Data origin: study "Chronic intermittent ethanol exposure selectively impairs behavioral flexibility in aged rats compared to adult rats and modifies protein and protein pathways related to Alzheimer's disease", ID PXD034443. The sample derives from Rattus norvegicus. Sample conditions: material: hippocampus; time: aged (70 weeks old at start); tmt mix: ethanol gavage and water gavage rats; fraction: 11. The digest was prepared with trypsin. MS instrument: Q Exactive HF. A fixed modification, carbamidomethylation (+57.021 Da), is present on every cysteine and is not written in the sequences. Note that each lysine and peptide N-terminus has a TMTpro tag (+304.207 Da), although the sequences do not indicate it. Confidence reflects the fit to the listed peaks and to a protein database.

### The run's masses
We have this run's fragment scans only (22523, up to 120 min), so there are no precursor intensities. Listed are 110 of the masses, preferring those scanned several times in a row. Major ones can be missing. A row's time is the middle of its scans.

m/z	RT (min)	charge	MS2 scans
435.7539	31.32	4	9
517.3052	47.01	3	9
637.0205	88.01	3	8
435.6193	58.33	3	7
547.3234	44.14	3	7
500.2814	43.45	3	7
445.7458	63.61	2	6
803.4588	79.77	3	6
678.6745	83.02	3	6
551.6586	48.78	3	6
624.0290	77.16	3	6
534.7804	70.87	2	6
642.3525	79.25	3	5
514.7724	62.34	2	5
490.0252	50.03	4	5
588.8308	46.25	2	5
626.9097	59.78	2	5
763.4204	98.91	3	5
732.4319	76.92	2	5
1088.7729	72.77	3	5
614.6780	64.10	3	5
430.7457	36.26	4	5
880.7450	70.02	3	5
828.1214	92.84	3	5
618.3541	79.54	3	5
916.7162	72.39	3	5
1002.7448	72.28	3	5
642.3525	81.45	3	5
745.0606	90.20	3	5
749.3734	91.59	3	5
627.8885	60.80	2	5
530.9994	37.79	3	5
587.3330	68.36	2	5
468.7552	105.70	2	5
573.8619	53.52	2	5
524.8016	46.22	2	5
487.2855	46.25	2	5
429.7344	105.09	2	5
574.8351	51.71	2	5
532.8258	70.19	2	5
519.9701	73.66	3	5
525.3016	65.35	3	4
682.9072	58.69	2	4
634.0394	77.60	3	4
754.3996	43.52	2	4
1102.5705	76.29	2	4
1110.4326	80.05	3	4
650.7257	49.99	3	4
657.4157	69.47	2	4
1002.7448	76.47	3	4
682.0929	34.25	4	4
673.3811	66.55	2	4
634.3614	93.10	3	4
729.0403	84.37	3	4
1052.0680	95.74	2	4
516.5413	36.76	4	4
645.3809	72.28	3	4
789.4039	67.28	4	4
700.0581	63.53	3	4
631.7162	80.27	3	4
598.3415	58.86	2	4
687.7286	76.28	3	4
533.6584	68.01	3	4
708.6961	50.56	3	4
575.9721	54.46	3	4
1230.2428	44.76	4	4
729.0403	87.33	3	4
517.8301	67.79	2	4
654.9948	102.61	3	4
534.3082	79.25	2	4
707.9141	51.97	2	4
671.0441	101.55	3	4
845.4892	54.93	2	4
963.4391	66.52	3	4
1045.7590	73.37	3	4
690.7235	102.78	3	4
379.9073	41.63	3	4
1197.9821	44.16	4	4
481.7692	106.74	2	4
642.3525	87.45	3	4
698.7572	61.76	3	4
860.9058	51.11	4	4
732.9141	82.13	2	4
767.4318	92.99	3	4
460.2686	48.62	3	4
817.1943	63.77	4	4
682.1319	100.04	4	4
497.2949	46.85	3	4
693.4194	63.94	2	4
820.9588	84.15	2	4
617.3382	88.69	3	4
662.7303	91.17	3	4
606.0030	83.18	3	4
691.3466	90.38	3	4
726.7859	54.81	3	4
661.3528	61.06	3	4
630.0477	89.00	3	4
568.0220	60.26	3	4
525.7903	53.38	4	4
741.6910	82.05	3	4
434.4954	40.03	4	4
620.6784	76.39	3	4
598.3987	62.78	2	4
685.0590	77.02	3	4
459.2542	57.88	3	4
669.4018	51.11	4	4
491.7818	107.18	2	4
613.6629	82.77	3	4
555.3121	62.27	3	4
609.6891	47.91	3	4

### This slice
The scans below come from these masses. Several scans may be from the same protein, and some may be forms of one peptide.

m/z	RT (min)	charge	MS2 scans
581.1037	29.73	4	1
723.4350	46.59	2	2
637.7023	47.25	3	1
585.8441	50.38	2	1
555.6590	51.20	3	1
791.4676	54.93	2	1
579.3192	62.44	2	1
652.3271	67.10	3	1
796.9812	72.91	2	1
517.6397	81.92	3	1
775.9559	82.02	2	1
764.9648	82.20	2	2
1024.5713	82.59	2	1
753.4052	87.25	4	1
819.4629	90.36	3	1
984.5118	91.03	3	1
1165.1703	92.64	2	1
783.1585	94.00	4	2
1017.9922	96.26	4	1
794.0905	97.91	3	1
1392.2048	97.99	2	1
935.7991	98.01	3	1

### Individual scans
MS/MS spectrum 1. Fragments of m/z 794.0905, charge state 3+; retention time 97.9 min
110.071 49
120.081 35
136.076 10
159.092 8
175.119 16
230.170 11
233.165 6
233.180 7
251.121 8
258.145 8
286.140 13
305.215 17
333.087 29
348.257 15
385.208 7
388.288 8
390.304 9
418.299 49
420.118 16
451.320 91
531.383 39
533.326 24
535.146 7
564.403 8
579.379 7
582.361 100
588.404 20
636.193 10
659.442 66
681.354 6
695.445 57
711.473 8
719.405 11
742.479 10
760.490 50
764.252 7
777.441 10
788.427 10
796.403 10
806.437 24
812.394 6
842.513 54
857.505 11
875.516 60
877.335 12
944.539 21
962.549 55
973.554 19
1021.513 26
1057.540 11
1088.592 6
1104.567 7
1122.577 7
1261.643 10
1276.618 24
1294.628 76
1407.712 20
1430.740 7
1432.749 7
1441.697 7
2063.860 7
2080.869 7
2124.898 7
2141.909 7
Top hit: IIGATDSCGDLMFLMK (0.99)
Marked peaks: y(1) 451.320; y(2) 582.361; y(3) 695.445; y(4) 842.513; y(5) 973.554; b(1) 418.299; b(2) 531.383; b(3) 588.404; b(4) 659.442; b(5) 760.490; b(6) 875.516; b(7) 962.549; b(8) 1122.577; b(10) 1294.628; b(11) 1407.712; b(5)-H2O 742.479; b(6)-H2O 857.505; b(7)-H2O 944.539; b(8)-H2O 1104.567; b(10)-H2O 1276.618; a(1) 390.304; GDL internal 286.140; CGD internal 333.087; DSCG internal 420.118; imm(F) 120.081; whole tag 305.215

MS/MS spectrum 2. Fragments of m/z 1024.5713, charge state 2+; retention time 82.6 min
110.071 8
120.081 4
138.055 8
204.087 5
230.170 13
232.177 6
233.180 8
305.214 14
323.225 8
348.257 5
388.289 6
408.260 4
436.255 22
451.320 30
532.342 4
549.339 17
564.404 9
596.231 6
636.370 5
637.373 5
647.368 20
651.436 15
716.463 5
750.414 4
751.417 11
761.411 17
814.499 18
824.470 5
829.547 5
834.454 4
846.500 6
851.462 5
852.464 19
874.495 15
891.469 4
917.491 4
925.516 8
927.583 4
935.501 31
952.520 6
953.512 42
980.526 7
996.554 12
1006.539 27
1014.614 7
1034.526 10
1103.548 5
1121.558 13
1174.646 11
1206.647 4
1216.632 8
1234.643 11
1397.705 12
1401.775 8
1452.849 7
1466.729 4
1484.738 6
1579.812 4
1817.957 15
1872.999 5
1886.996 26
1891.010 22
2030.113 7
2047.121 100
Top hit: GGLDNICSIYSLK (0.99)
Marked peaks: y(1) 451.320; y(2) 564.404; y(3) 651.436; y(4) 814.499; y(5) 927.583; y(6) 1014.614; y(7) 1174.646; y(9) 1401.775; b(3) 532.342; b(4) 647.368; b(5) 761.411; b(6) 874.495; b(7) 1034.526; b(8) 1121.558; b(9) 1234.643; b(10) 1397.705; b(11) 1484.738; b(8)-H2O 1103.548; b(9)-H2O 1216.632; b(11)-H2O 1466.729; b(12)-H2O 1579.812; a(6) 846.500; a(9) 1206.647; whole tag 305.214

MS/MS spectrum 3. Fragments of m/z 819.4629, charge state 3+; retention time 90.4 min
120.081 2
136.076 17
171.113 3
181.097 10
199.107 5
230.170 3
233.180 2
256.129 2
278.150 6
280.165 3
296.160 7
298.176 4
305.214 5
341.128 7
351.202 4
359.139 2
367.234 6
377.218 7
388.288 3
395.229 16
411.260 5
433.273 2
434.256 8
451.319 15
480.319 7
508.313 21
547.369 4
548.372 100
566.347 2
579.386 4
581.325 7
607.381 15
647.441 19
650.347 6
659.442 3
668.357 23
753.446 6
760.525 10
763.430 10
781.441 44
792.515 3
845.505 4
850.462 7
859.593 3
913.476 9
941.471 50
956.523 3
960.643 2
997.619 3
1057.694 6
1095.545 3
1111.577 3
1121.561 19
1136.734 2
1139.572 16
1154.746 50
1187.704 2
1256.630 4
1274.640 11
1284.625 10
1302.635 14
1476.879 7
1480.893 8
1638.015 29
Top hit: EFSICPTYPPTVIVPK (0.99)
Marked peaks: y(1) 451.319; y(2) 548.372; y(3) 647.441; y(4) 760.525; y(5) 859.593; y(6) 960.643; y(7) 1057.694; y(8) 1154.746; b(1) 434.256; b(2) 581.325; b(3) 668.357; b(4) 781.441; b(5) 941.471; b(7) 1139.572; b(8) 1302.635; y(8)-H2O 1136.734; b(3)-H2O 650.347; b(4)-H2O 763.430; b(7)-H2O 1121.561; b(8)-H2O 1284.625; a(4) 753.446; a(5) 913.476; a(7) 1111.577; a(8) 1274.640; PT-CO internal 171.113; PT-H2O internal 181.097; PT internal 199.107; PPT-H2O internal 278.150; PTV-H2O internal 280.165; PPT internal 296.160; PTV internal 298.176; CPT-H2O internal 341.128; CPT internal 359.139; PPTV internal 395.229; PTVI internal 411.260; PPTVI internal 508.313; PPTVIV internal 607.381; imm(F) 120.081; imm(Y) 136.076; whole tag 305.214

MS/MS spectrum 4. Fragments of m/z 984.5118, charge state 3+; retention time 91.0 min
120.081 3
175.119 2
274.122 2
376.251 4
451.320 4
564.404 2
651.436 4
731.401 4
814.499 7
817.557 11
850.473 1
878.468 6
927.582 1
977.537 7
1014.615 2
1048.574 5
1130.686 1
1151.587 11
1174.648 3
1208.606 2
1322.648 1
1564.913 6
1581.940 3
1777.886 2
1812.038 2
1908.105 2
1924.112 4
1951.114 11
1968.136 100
Against scan 2, the neutral mass is about 903.39 Da heavier. The peaks in common include scan 2's y(1), y(2), y(3), y(4), y(5), y(6) and y(7). Moved by the same mass: that scan's b(6) to 1777.886 (b(15) here).
Top hit: APSGNFVACGGLDNICSIYSLK (0.99)
Marked peaks: y(1) 451.320; y(2) 564.404; y(3) 651.436; y(4) 814.499; y(5) 927.582; y(6) 1014.615; y(7) 1174.648; b(1) 376.251; b(5) 731.401; b(6) 878.468; b(7) 977.537; b(8) 1048.574; b(9) 1208.606; b(11) 1322.648; b(15) 1777.886; a(6) 850.473; imm(F) 120.081

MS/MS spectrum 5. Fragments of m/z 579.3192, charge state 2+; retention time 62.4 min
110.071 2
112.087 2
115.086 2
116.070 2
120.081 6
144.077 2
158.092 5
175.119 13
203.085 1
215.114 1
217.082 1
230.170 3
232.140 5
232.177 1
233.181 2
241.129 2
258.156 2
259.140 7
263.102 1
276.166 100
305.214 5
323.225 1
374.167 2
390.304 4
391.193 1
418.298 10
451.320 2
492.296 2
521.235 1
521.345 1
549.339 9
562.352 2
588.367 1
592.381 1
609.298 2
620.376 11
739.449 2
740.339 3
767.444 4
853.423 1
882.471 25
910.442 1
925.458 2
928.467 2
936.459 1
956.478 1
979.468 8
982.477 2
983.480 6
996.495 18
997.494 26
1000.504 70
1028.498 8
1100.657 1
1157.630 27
Top hit: LMAFDTR (0.99)
Marked peaks: y(1) 175.119; y(2) 276.166; y(3) 391.193; y(5) 609.298; y(6) 740.339; b(1) 418.298; b(2) 549.339; b(3) 620.376; b(4) 767.444; b(5) 882.471; y(1)-NH3 158.092; y(2)-H2O 258.156; y(2)-NH3 259.140; y(3)-NH3 374.167; y(4)-NH3 521.235; a(1) 390.304; a(2) 521.345; a(3) 592.381; a(4) 739.449; precursor 1157.630; MA internal 203.085; DT internal 217.082; FD internal 263.102; imm(R-NH3) 112.087; imm(F) 120.081; whole tag 305.214

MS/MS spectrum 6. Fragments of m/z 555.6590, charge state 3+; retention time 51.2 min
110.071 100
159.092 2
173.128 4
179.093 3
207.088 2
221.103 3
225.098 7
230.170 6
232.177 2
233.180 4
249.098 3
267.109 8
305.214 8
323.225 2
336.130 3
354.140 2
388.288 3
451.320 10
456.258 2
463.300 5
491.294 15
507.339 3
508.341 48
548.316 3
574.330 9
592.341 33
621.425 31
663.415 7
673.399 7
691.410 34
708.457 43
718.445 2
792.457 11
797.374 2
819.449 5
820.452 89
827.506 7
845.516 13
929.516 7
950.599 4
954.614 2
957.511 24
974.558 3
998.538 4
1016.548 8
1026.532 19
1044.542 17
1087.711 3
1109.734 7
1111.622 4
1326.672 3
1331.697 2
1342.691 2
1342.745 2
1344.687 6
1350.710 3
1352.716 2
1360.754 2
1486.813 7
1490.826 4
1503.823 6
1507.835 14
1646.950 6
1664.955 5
Top hit: WTVEHSLGK (0.99)
Marked peaks: y(1) 451.320; y(2) 508.341; y(3) 621.425; y(4) 708.457; y(5) 845.516; y(6) 974.558; b(1) 491.294; b(2) 592.341; b(3) 691.410; b(4) 820.452; b(5) 957.511; b(6) 1044.542; y(5)-H2O 827.506; b(2)-H2O 574.330; b(3)-H2O 673.399; b(6)-H2O 1026.532; a(1) 463.300; a(3) 663.415; a(4) 792.457; a(5) 929.516; a(6) 1016.548; precursor 1664.955; HS-H2O internal 207.088; HS internal 225.098; EH-H2O internal 249.098; EH internal 267.109; EHS-H2O internal 336.130; EHS internal 354.140; imm(H) 110.071; imm(W) 159.092; whole tag 305.214

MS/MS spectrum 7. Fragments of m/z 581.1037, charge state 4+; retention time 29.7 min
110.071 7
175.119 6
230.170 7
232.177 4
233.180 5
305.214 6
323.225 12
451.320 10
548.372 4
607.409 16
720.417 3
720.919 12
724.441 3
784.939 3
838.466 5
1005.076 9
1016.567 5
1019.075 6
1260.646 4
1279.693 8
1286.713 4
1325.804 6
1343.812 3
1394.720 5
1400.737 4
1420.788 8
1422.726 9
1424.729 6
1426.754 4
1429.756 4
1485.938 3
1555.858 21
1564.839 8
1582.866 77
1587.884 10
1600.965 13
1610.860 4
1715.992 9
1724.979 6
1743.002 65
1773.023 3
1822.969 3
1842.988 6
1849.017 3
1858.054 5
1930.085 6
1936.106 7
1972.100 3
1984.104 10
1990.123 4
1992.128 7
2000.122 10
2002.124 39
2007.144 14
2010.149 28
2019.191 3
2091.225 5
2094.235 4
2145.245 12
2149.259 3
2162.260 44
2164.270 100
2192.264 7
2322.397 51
Top hit: unidentified

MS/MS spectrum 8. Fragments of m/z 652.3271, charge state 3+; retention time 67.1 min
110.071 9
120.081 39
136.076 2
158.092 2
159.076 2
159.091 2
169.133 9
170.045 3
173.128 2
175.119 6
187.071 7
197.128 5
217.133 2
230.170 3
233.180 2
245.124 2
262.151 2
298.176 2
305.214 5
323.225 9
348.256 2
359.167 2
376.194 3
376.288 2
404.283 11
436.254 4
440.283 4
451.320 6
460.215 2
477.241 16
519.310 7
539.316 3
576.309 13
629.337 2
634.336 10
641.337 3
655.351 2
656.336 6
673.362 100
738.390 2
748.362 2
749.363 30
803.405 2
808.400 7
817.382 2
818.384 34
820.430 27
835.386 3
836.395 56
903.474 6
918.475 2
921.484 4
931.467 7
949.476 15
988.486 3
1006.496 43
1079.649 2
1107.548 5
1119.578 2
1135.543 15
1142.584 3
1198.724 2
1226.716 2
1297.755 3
Top hit: VDDDSLGEFPVTNSR (0.99)
Marked peaks: y(1) 175.119; y(2) 262.151; y(3) 376.194; y(4) 477.241; y(5) 576.309; y(6) 673.362; y(7) 820.430; y(10) 1119.578; b(1) 404.283; b(2) 519.310; b(3) 634.336; b(4) 749.363; b(5) 836.395; b(6) 949.476; b(7) 1006.496; b(8) 1135.543; y(1)-NH3 158.092; y(2)-NH3 245.124; y(3)-NH3 359.167; y(4)-NH3 460.215; y(6)-H2O 655.351; y(6)-NH3 656.336; y(7)-NH3 803.405; b(5)-H2O 818.384; b(6)-H2O 931.467; b(7)-H2O 988.486; a(1) 376.288; a(5) 808.400; a(6) 921.484; a(8) 1107.548; GE-CO internal 159.076; PV-CO internal 169.133; GE internal 187.071; PV internal 197.128; PVT internal 298.176; imm(F) 120.081; whole tag 305.214

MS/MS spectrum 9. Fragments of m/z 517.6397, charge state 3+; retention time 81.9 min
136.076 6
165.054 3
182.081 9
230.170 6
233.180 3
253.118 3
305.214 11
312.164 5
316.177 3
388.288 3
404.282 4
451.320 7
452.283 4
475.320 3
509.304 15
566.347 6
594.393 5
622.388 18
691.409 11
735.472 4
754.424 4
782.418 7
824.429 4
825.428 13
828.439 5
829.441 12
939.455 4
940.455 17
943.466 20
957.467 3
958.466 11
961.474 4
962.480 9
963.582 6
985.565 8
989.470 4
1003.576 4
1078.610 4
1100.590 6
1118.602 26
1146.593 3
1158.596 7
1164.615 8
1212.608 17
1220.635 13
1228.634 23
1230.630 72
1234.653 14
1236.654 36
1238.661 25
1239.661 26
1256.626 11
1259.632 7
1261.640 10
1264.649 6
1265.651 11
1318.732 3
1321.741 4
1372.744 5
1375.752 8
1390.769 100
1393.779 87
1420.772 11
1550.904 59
Top hit: GLFIIDDK and a sodium ion in place of a proton (+21.982 Da), position not fixed by the fragments (0.20); GLFLIDDK with a sodium ion in place of a proton (+21.982 Da); the site is not settled (0.20)
Mass alone cannot separate the I and L versions.
Marked peaks (best match): y(1) 451.320; y(2) 566.347; b(2) 475.320; b(3) 622.388; b(4) 735.472; b(6) 985.565; b(7) 1100.590; a(3) 594.393; precursor 1550.904; whole tag 305.214

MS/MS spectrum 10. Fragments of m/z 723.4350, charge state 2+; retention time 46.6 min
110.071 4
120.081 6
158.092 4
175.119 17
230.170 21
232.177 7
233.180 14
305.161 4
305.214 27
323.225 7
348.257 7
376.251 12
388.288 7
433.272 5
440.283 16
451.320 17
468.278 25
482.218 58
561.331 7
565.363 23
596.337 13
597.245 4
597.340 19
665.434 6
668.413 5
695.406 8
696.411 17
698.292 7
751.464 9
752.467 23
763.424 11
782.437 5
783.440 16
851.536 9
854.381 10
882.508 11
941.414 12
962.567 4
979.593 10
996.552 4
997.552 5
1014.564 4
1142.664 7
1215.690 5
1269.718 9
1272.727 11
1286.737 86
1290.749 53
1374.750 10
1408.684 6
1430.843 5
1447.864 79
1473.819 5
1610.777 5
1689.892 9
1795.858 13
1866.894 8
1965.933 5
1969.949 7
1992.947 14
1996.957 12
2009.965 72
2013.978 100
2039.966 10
Top hit: YQVSVNK (0.90)
Marked peaks: y(1) 451.320; y(2) 565.363; y(4) 751.464; b(1) 468.278; b(2) 596.337; b(3) 695.406; b(4) 782.437; a(1) 440.283; whole tag 305.214

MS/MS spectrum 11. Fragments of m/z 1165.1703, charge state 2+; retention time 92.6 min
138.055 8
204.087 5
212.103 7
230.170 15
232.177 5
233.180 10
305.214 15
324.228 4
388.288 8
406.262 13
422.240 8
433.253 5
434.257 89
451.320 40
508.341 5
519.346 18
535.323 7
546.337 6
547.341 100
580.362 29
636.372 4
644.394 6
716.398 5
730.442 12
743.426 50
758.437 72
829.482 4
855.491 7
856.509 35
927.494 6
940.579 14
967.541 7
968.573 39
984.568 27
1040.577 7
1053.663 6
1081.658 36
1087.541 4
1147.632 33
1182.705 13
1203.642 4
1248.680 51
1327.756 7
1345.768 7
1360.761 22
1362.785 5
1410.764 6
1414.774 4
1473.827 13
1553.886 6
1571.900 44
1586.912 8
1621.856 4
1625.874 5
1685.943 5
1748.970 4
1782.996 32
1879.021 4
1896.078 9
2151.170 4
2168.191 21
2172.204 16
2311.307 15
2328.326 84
Top hit: ELPNPLLTYQLYEK (0.99)
Marked peaks: y(1) 451.320; y(2) 580.362; y(3) 743.426; y(4) 856.509; y(5) 984.568; y(6) 1147.632; y(7) 1248.680; y(10) 1571.900; y(11) 1685.943; y(12) 1782.996; y(13) 1896.078; b(1) 434.257; b(2) 547.341; b(3) 644.394; b(4) 758.437; b(5) 855.491; b(6) 968.573; b(7) 1081.658; b(8) 1182.705; b(9) 1345.768; b(10) 1473.827; b(11) 1586.912; b(13) 1879.021; y(5)-NH3 967.541; y(10)-H2O 1553.886; b(9)-H2O 1327.756; a(1) 406.262; a(2) 519.346; a(4) 730.442; a(6) 940.579; a(7) 1053.663; PN internal 212.103; PLL internal 324.228; LPNP internal 422.240; PNPLL internal 535.323; PNPLLT internal 636.372; PLLTYQ internal 716.398; whole tag 305.214

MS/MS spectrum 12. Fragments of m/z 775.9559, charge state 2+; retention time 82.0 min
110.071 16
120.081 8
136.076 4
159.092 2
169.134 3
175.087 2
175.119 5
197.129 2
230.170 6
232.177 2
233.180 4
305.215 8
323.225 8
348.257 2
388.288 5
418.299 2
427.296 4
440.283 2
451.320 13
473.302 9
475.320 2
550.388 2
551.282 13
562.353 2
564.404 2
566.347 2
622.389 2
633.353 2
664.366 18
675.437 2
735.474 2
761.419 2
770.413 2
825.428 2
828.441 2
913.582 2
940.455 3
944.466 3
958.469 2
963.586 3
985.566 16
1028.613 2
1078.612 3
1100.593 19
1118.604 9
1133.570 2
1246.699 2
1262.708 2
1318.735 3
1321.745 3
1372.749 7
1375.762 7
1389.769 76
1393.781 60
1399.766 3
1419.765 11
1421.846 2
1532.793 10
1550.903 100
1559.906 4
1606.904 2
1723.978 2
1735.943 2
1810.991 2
Top hit: GLFIIDDK, carrying a sodium ion in place of a proton (+21.982 Da) at an undetermined site (0.20); GLFLIDDK with a sodium ion in place of a proton (+21.982 Da); the site is not settled (0.20)
Mass alone cannot separate the I and L versions.
Marked peaks (best match): y(1) 451.320; y(2) 566.347; b(2) 475.320; b(3) 622.389; b(4) 735.474; b(6) 985.566; b(7) 1100.593; precursor 1550.903; imm(F) 120.081; whole tag 305.215

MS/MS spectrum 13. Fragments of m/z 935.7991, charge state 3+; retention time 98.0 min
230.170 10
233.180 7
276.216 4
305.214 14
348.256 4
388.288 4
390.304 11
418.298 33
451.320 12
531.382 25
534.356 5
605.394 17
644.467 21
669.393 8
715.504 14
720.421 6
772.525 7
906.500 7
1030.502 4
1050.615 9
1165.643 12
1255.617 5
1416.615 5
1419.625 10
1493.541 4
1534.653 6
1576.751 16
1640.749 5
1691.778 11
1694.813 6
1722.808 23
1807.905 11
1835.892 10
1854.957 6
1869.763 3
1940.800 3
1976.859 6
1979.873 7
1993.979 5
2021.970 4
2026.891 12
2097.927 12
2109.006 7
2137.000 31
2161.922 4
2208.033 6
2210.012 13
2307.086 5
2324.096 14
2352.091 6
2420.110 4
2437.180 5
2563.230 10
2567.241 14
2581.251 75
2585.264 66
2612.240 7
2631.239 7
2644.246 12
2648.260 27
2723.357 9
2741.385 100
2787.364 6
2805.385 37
Top hit: no peptide assigned

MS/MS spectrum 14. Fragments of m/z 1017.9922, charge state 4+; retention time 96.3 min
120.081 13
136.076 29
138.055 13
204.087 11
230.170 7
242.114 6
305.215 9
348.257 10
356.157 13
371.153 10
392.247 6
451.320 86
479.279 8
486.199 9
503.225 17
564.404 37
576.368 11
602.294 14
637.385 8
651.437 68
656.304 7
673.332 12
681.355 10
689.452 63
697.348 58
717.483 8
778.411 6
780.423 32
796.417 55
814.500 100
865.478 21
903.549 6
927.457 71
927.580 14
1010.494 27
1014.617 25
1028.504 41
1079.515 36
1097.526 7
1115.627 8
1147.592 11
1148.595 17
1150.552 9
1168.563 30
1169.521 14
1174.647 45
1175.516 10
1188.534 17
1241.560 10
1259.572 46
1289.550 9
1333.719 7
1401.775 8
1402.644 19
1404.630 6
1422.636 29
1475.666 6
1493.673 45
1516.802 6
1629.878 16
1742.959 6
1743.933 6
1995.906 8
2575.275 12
Relative to scan 4, this peptide measures about 1117.43 Da heavier. The peaks in common include scan 4's y(1), y(2), y(3), y(4), y(5), y(6) and y(7). Shifted by that mass: that scan's b(1) to 1493.673 (b(10) here), b(6) to 1995.906 (b(15) here).
Top hit: SSW(+31.99)VMTCAYAPSGNFVACGGLDNICSIYSLK (0.90)
Marked peaks: y(1) 451.320; y(2) 564.404; y(3) 651.437; y(4) 814.500; y(5) 927.580; y(6) 1014.617; y(7) 1174.647; y(9) 1401.775; y(10) 1516.802; y(11) 1629.878; y(13) 1743.933; b(1) 392.247; b(2) 479.279; b(3) 697.348; b(4) 796.417; b(5) 927.457; b(6) 1028.504; b(7) 1188.534; b(8) 1259.572; b(9) 1422.636; b(10) 1493.673; b(15) 1995.906; b(4)-H2O 778.411; b(6)-H2O 1010.494; b(8)-H2O 1241.560; b(9)-H2O 1404.630; b(10)-H2O 1475.666; PSG internal 242.114; PSGN internal 356.157; PSGNF internal 503.225; PSGNFV internal 602.294; imm(F) 120.081; imm(Y) 136.076; whole tag 305.215

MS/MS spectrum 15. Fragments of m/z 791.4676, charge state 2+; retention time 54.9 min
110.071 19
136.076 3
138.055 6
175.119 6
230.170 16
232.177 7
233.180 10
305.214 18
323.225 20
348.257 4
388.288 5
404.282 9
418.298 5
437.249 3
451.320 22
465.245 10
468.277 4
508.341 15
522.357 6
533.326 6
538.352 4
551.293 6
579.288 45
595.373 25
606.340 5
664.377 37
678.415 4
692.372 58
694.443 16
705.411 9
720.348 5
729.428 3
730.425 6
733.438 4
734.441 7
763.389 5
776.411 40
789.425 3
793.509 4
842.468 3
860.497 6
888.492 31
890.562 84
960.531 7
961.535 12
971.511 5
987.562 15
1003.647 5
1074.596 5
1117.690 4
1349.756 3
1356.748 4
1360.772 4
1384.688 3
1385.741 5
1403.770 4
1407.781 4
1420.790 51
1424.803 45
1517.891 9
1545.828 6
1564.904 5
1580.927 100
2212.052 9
Top hit: CNIPVVSGK (0.99)
Marked peaks: y(1) 451.320; y(2) 508.341; y(3) 595.373; y(4) 694.443; y(5) 793.509; y(6) 890.562; y(7) 1003.647; y(8) 1117.690; b(1) 465.245; b(2) 579.288; b(3) 692.372; b(4) 789.425; b(5) 888.492; b(6) 987.562; b(7) 1074.596; a(1) 437.249; a(2) 551.293; a(3) 664.377; a(5) 860.497; whole tag 305.214

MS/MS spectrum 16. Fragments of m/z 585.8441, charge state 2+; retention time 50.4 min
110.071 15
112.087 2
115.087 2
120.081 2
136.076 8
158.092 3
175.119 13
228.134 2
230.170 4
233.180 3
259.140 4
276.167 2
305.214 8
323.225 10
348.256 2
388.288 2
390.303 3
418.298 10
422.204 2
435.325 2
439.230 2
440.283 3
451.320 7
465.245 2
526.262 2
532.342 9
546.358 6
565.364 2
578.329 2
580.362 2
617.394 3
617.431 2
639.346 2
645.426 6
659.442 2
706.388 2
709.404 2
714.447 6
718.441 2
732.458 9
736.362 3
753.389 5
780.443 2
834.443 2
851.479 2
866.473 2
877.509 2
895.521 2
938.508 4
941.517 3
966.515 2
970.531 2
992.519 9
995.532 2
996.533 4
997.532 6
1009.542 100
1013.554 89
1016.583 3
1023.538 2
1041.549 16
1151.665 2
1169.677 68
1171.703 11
Top hit: LNISYTR (0.99)
Marked peaks: y(1) 175.119; y(2) 276.167; y(3) 439.230; y(4) 526.262; y(5) 639.346; y(6) 753.389; b(1) 418.298; b(2) 532.342; b(3) 645.426; b(4) 732.458; b(5) 895.521; y(1)-NH3 158.092; y(2)-NH3 259.140; y(3)-NH3 422.204; y(6)-NH3 736.362; b(4)-H2O 714.447; b(5)-H2O 877.509; a(1) 390.303; a(3) 617.431; imm(R-NH3) 112.087; imm(Y) 136.076; whole tag 305.214

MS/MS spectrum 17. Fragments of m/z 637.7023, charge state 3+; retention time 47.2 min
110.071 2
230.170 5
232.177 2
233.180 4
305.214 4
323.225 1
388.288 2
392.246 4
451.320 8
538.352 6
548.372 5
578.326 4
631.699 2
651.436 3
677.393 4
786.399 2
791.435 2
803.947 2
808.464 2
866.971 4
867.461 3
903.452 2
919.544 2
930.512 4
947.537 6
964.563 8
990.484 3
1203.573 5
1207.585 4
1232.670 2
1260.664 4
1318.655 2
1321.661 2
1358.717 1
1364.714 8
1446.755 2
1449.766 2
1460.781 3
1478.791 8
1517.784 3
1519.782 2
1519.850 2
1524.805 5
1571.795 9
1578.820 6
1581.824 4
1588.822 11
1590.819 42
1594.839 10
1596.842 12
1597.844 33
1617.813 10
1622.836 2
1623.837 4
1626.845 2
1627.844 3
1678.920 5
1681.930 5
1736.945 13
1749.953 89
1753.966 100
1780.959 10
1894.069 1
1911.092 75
Top hit: SWVNRPSELSK (0.90)
Marked peaks: y(1) 451.320; y(2) 538.352; y(3) 651.436; y(6) 964.563; y(10) 1519.850; b(1) 392.246; b(2) 578.326; b(3) 677.393; b(4) 791.435; b(5) 947.537; b(8) 1260.664; b(10) 1460.781; b(5)-NH3 930.512; a(5) 919.544; a(8) 1232.670; precursor-H2O³⁺ 631.699; precursor 1911.092; whole tag 305.214

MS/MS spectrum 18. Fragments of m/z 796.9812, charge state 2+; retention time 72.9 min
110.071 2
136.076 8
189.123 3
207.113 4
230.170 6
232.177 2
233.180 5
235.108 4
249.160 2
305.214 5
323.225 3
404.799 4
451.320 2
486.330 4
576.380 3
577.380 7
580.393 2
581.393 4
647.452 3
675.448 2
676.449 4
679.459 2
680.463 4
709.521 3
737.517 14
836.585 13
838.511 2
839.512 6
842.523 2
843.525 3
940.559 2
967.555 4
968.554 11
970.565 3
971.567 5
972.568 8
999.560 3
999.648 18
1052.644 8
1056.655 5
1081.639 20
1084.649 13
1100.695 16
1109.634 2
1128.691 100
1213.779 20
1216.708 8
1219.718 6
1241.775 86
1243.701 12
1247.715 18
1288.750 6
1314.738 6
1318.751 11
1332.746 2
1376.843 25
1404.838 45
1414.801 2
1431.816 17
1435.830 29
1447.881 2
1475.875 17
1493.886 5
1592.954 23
Top hit: KVYELYAV (0.99)
Marked peaks: y(2) 189.123; b(1) 737.517; b(2) 836.585; b(3) 999.648; b(4) 1128.691; b(5) 1241.775; b(6) 1404.838; b(7) 1475.875; a(1) 709.521; a(4) 1100.695; a(5) 1213.779; a(6) 1376.843; a(7) 1447.881; precursor 1592.954; YA-CO internal 207.113; YA internal 235.108; imm(Y) 136.076; whole tag 305.214

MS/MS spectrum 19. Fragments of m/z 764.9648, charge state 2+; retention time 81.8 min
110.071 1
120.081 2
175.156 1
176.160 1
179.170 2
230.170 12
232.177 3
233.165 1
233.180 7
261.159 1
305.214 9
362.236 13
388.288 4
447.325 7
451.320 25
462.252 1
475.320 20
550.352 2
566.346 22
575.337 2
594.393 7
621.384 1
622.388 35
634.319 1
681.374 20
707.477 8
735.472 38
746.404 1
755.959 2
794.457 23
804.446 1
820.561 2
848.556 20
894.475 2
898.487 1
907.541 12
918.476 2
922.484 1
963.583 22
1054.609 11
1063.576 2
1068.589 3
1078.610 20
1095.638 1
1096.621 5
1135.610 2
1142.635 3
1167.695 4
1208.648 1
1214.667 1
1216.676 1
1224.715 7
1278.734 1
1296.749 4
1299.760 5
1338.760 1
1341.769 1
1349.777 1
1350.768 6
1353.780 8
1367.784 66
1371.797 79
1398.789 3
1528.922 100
Top hit: GLFIIDDK (0.50); GLFLIDDK (0.50)
Mass alone cannot separate the I and L versions.
Marked peaks (best match): y(1) 451.320; y(2) 566.346; y(3) 681.374; y(4) 794.457; y(5) 907.541; y(6) 1054.609; y(7) 1167.695; b(1) 362.236; b(2) 475.320; b(3) 622.388; b(4) 735.472; b(5) 848.556; b(6) 963.583; b(7) 1078.610; a(2) 447.325; a(3) 594.393; a(4) 707.477; a(5) 820.561; precursor-H2O²⁺ 755.959; precursor 1528.922; LF-CO internal 233.165; LF internal 261.159; imm(F) 120.081; whole tag 305.214

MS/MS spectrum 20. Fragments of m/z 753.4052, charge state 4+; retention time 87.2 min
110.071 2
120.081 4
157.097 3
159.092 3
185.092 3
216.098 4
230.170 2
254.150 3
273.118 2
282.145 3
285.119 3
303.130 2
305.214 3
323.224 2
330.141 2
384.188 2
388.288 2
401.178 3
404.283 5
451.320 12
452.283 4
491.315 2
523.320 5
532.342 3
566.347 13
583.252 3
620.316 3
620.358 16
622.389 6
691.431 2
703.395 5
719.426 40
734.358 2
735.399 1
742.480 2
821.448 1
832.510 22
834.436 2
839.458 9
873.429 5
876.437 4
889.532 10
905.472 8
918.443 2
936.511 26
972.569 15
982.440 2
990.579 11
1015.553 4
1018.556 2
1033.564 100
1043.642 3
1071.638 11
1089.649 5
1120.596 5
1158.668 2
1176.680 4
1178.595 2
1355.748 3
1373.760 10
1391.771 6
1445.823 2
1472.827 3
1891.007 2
Top hit: VSEVIGTVSNTVSQNASPPSWDK (0.99)
Marked peaks: y(1) 451.320; y(2) 566.347; y(4) 839.458; y(5) 936.511; y(6) 1033.564; y(7) 1120.596; b(1) 404.283; b(2) 491.315; b(3) 620.358; b(4) 719.426; b(5) 832.510; b(6) 889.532; b(7) 990.579; b(8) 1089.649; b(9) 1176.680; b(11) 1391.771; b(16) 1891.007; y(3)-NH3 735.399; y(4)-H2O 821.448; y(6)-H2O 1015.553; b(7)-H2O 972.569; b(8)-H2O 1071.638; b(9)-H2O 1158.668; b(11)-H2O 1373.760; b(12)-H2O 1472.827; a(4) 691.431; SP-CO internal 157.097; SP internal 185.092; NT internal 216.098; NAS internal 273.118; SPP internal 282.145; SNT-H2O internal 285.119; SNT internal 303.130; SQN internal 330.141; SQNA internal 401.178; PPSWD internal 583.252; imm(W) 159.092; whole tag 305.214

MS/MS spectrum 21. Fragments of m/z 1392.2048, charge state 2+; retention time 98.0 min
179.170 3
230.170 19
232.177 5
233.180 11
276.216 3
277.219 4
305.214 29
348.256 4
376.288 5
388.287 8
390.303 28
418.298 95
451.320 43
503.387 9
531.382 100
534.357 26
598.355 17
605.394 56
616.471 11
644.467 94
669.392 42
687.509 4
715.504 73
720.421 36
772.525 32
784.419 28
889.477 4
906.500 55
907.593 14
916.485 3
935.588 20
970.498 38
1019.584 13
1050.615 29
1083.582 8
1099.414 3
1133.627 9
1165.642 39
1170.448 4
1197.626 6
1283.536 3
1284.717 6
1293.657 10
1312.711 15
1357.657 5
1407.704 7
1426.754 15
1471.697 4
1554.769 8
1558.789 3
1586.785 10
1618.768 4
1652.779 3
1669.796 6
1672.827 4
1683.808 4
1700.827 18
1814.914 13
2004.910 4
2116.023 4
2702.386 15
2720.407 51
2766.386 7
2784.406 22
Top hit: LLLAGYDDFNCNIWDAM(+15.99)K (0.99)
Marked peaks: y(1) 451.320; y(2) 598.355; y(3) 669.392; y(4) 784.419; y(5) 970.498; y(6) 1083.582; y(7) 1197.626; y(8) 1357.657; y(9) 1471.697; y(10) 1618.768; b(1) 418.298; b(2) 531.382; b(3) 644.467; b(4) 715.504; b(5) 772.525; b(6) 935.588; b(7) 1050.615; b(8) 1165.642; b(9) 1312.711; b(10) 1426.754; b(11) 1586.785; b(12) 1700.827; y(2)-CH4SO 534.357; y(3)-CH4SO 605.394; y(4)-CH4SO 720.421; y(5)-CH4SO 906.500; y(6)-CH4SO 1019.584; y(7)-CH4SO 1133.627; y(8)-CH4SO 1293.657; y(9)-CH4SO 1407.704; y(10)-CH4SO 1554.769; y(11)-CH4SO 1669.796; y(14)-CH4SO 2004.910; b(12)-NH3 1683.808; a(1) 390.303; a(2) 503.387; a(3) 616.471; a(4) 687.509; a(6) 907.593; a(9) 1284.717; a(11) 1558.789; a(12) 1672.827; whole tag 305.214

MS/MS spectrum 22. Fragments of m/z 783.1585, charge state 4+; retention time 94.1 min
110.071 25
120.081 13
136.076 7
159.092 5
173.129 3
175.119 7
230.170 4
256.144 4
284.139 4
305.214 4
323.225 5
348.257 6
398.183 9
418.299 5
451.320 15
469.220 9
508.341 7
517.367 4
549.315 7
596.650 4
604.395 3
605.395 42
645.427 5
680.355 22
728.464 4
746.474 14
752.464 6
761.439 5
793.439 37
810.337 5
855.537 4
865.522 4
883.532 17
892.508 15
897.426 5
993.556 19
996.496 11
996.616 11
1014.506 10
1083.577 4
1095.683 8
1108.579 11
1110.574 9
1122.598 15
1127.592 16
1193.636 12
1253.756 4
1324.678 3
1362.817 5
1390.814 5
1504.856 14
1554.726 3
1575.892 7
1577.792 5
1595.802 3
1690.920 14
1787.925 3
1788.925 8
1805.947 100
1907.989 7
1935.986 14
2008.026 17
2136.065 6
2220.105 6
Top hit: LVGATHIVTGHNADDMAETVLMNFLR (0.99)
Marked peaks: y(1) 175.119; y(4) 549.315; y(5) 680.355; y(6) 793.439; y(7) 892.508; y(8) 993.556; y(9) 1122.598; y(10) 1193.636; y(11) 1324.678; y(13) 1554.726; b(1) 418.299; b(2) 517.367; b(4) 645.427; b(5) 746.474; b(6) 883.532; b(7) 996.616; b(8) 1095.683; b(10) 1253.756; b(11) 1390.814; b(12) 1504.856; b(13) 1575.892; b(14) 1690.920; b(15) 1805.947; b(17) 2008.026; b(5)-H2O 728.464; b(6)-H2O 865.522; b(15)-H2O 1787.925; b(15)-NH3 1788.925; b(19)-H2O 2220.105; a(6) 855.537; a(11) 1362.817; imm(H) 110.071; imm(F) 120.081; whole tag 305.214

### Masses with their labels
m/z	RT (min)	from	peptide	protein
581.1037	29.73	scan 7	unknown	-
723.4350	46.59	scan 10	YQVSVNK	Fgb
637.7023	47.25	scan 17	SWVNRPSELSK	Mtmr9
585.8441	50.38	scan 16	LNISYTR	Mccc1
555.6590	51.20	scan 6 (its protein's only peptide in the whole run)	WTVEHSLGK	Uqcc4 (rests on one peptide)
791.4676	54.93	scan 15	CNIPVVSGK	Fgb
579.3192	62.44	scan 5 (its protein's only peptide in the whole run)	LMAFDTR	Gna13 (rests on one peptide)
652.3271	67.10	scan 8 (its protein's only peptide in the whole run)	VDDDSLGEFPVTNSR	Dpf2 (rests on one peptide)
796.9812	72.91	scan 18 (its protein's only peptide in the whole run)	KVYELYAV	Tmem11 (rests on one peptide)
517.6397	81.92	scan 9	GLFIIDDK with a sodium ion in place of a proton (+21.982 Da) (unlocalised) (only a guess)	Prdx1 (or a close relative), if the peptide is right
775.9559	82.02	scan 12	GLFIIDDK, carrying a sodium ion in place of a proton (+21.982 Da) at an undetermined site (only a guess)	Prdx1 (or a close relative), if the peptide is right
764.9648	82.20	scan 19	GLFIIDDK (I or L uncertain)	Prdx1 (or a close relative)
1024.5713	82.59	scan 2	GGLDNICSIYSLK	Gnb2
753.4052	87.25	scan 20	VSEVIGTVSNTVSQNASPPSWDK	Arhgap32
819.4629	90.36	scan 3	EFSICPTYPPTVIVPK	Mtmr9
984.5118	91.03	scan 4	APSGNFVACGGLDNICSIYSLK	Gnb2
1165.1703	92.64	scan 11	ELPNPLLTYQLYEK	Arhgap32
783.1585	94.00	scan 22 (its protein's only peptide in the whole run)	LVGATHIVTGHNADDMAETVLMNFLR	Ctu1 (rests on one peptide)
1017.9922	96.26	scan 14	SSW(+31.99)VMTCAYAPSGNFVACGGLDNICSIYSLK	Gnb2
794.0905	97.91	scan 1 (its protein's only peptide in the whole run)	IIGATDSCGDLMFLMK	Cbx5 (rests on one peptide)
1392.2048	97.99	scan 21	LLLAGYDDFNCNIWDAM(+15.99)K	Gnb2
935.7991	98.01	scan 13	unknown	-

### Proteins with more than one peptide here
- Scans 2, 4, 14 and 21: 4 peptides of Guanine nucleotide-binding protein G(I)/G(S)/G(T) subunit beta-2 (Gnb2, P54313). These scans cover residues 97-127 and 284-301 of its 340 residues.
- Scans 3 and 17: 2 peptides of Myotubularin-related protein 9 (Mtmr9, A6K6G4). These scans cover residues 151-166 and 459-469 of its 549 residues.
- Scans 10 and 15: 2 peptides of Fibrinogen beta chain (Fgb, P14480). These scans cover residues 219-227 and 356-362 of its 479 residues.
- Scans 11 and 20: 2 peptides of Rho GTPase activating protein 32 (Arhgap32, A0ABK0LN08). These scans cover residues 477-490 and 944-966 of its 2112 residues.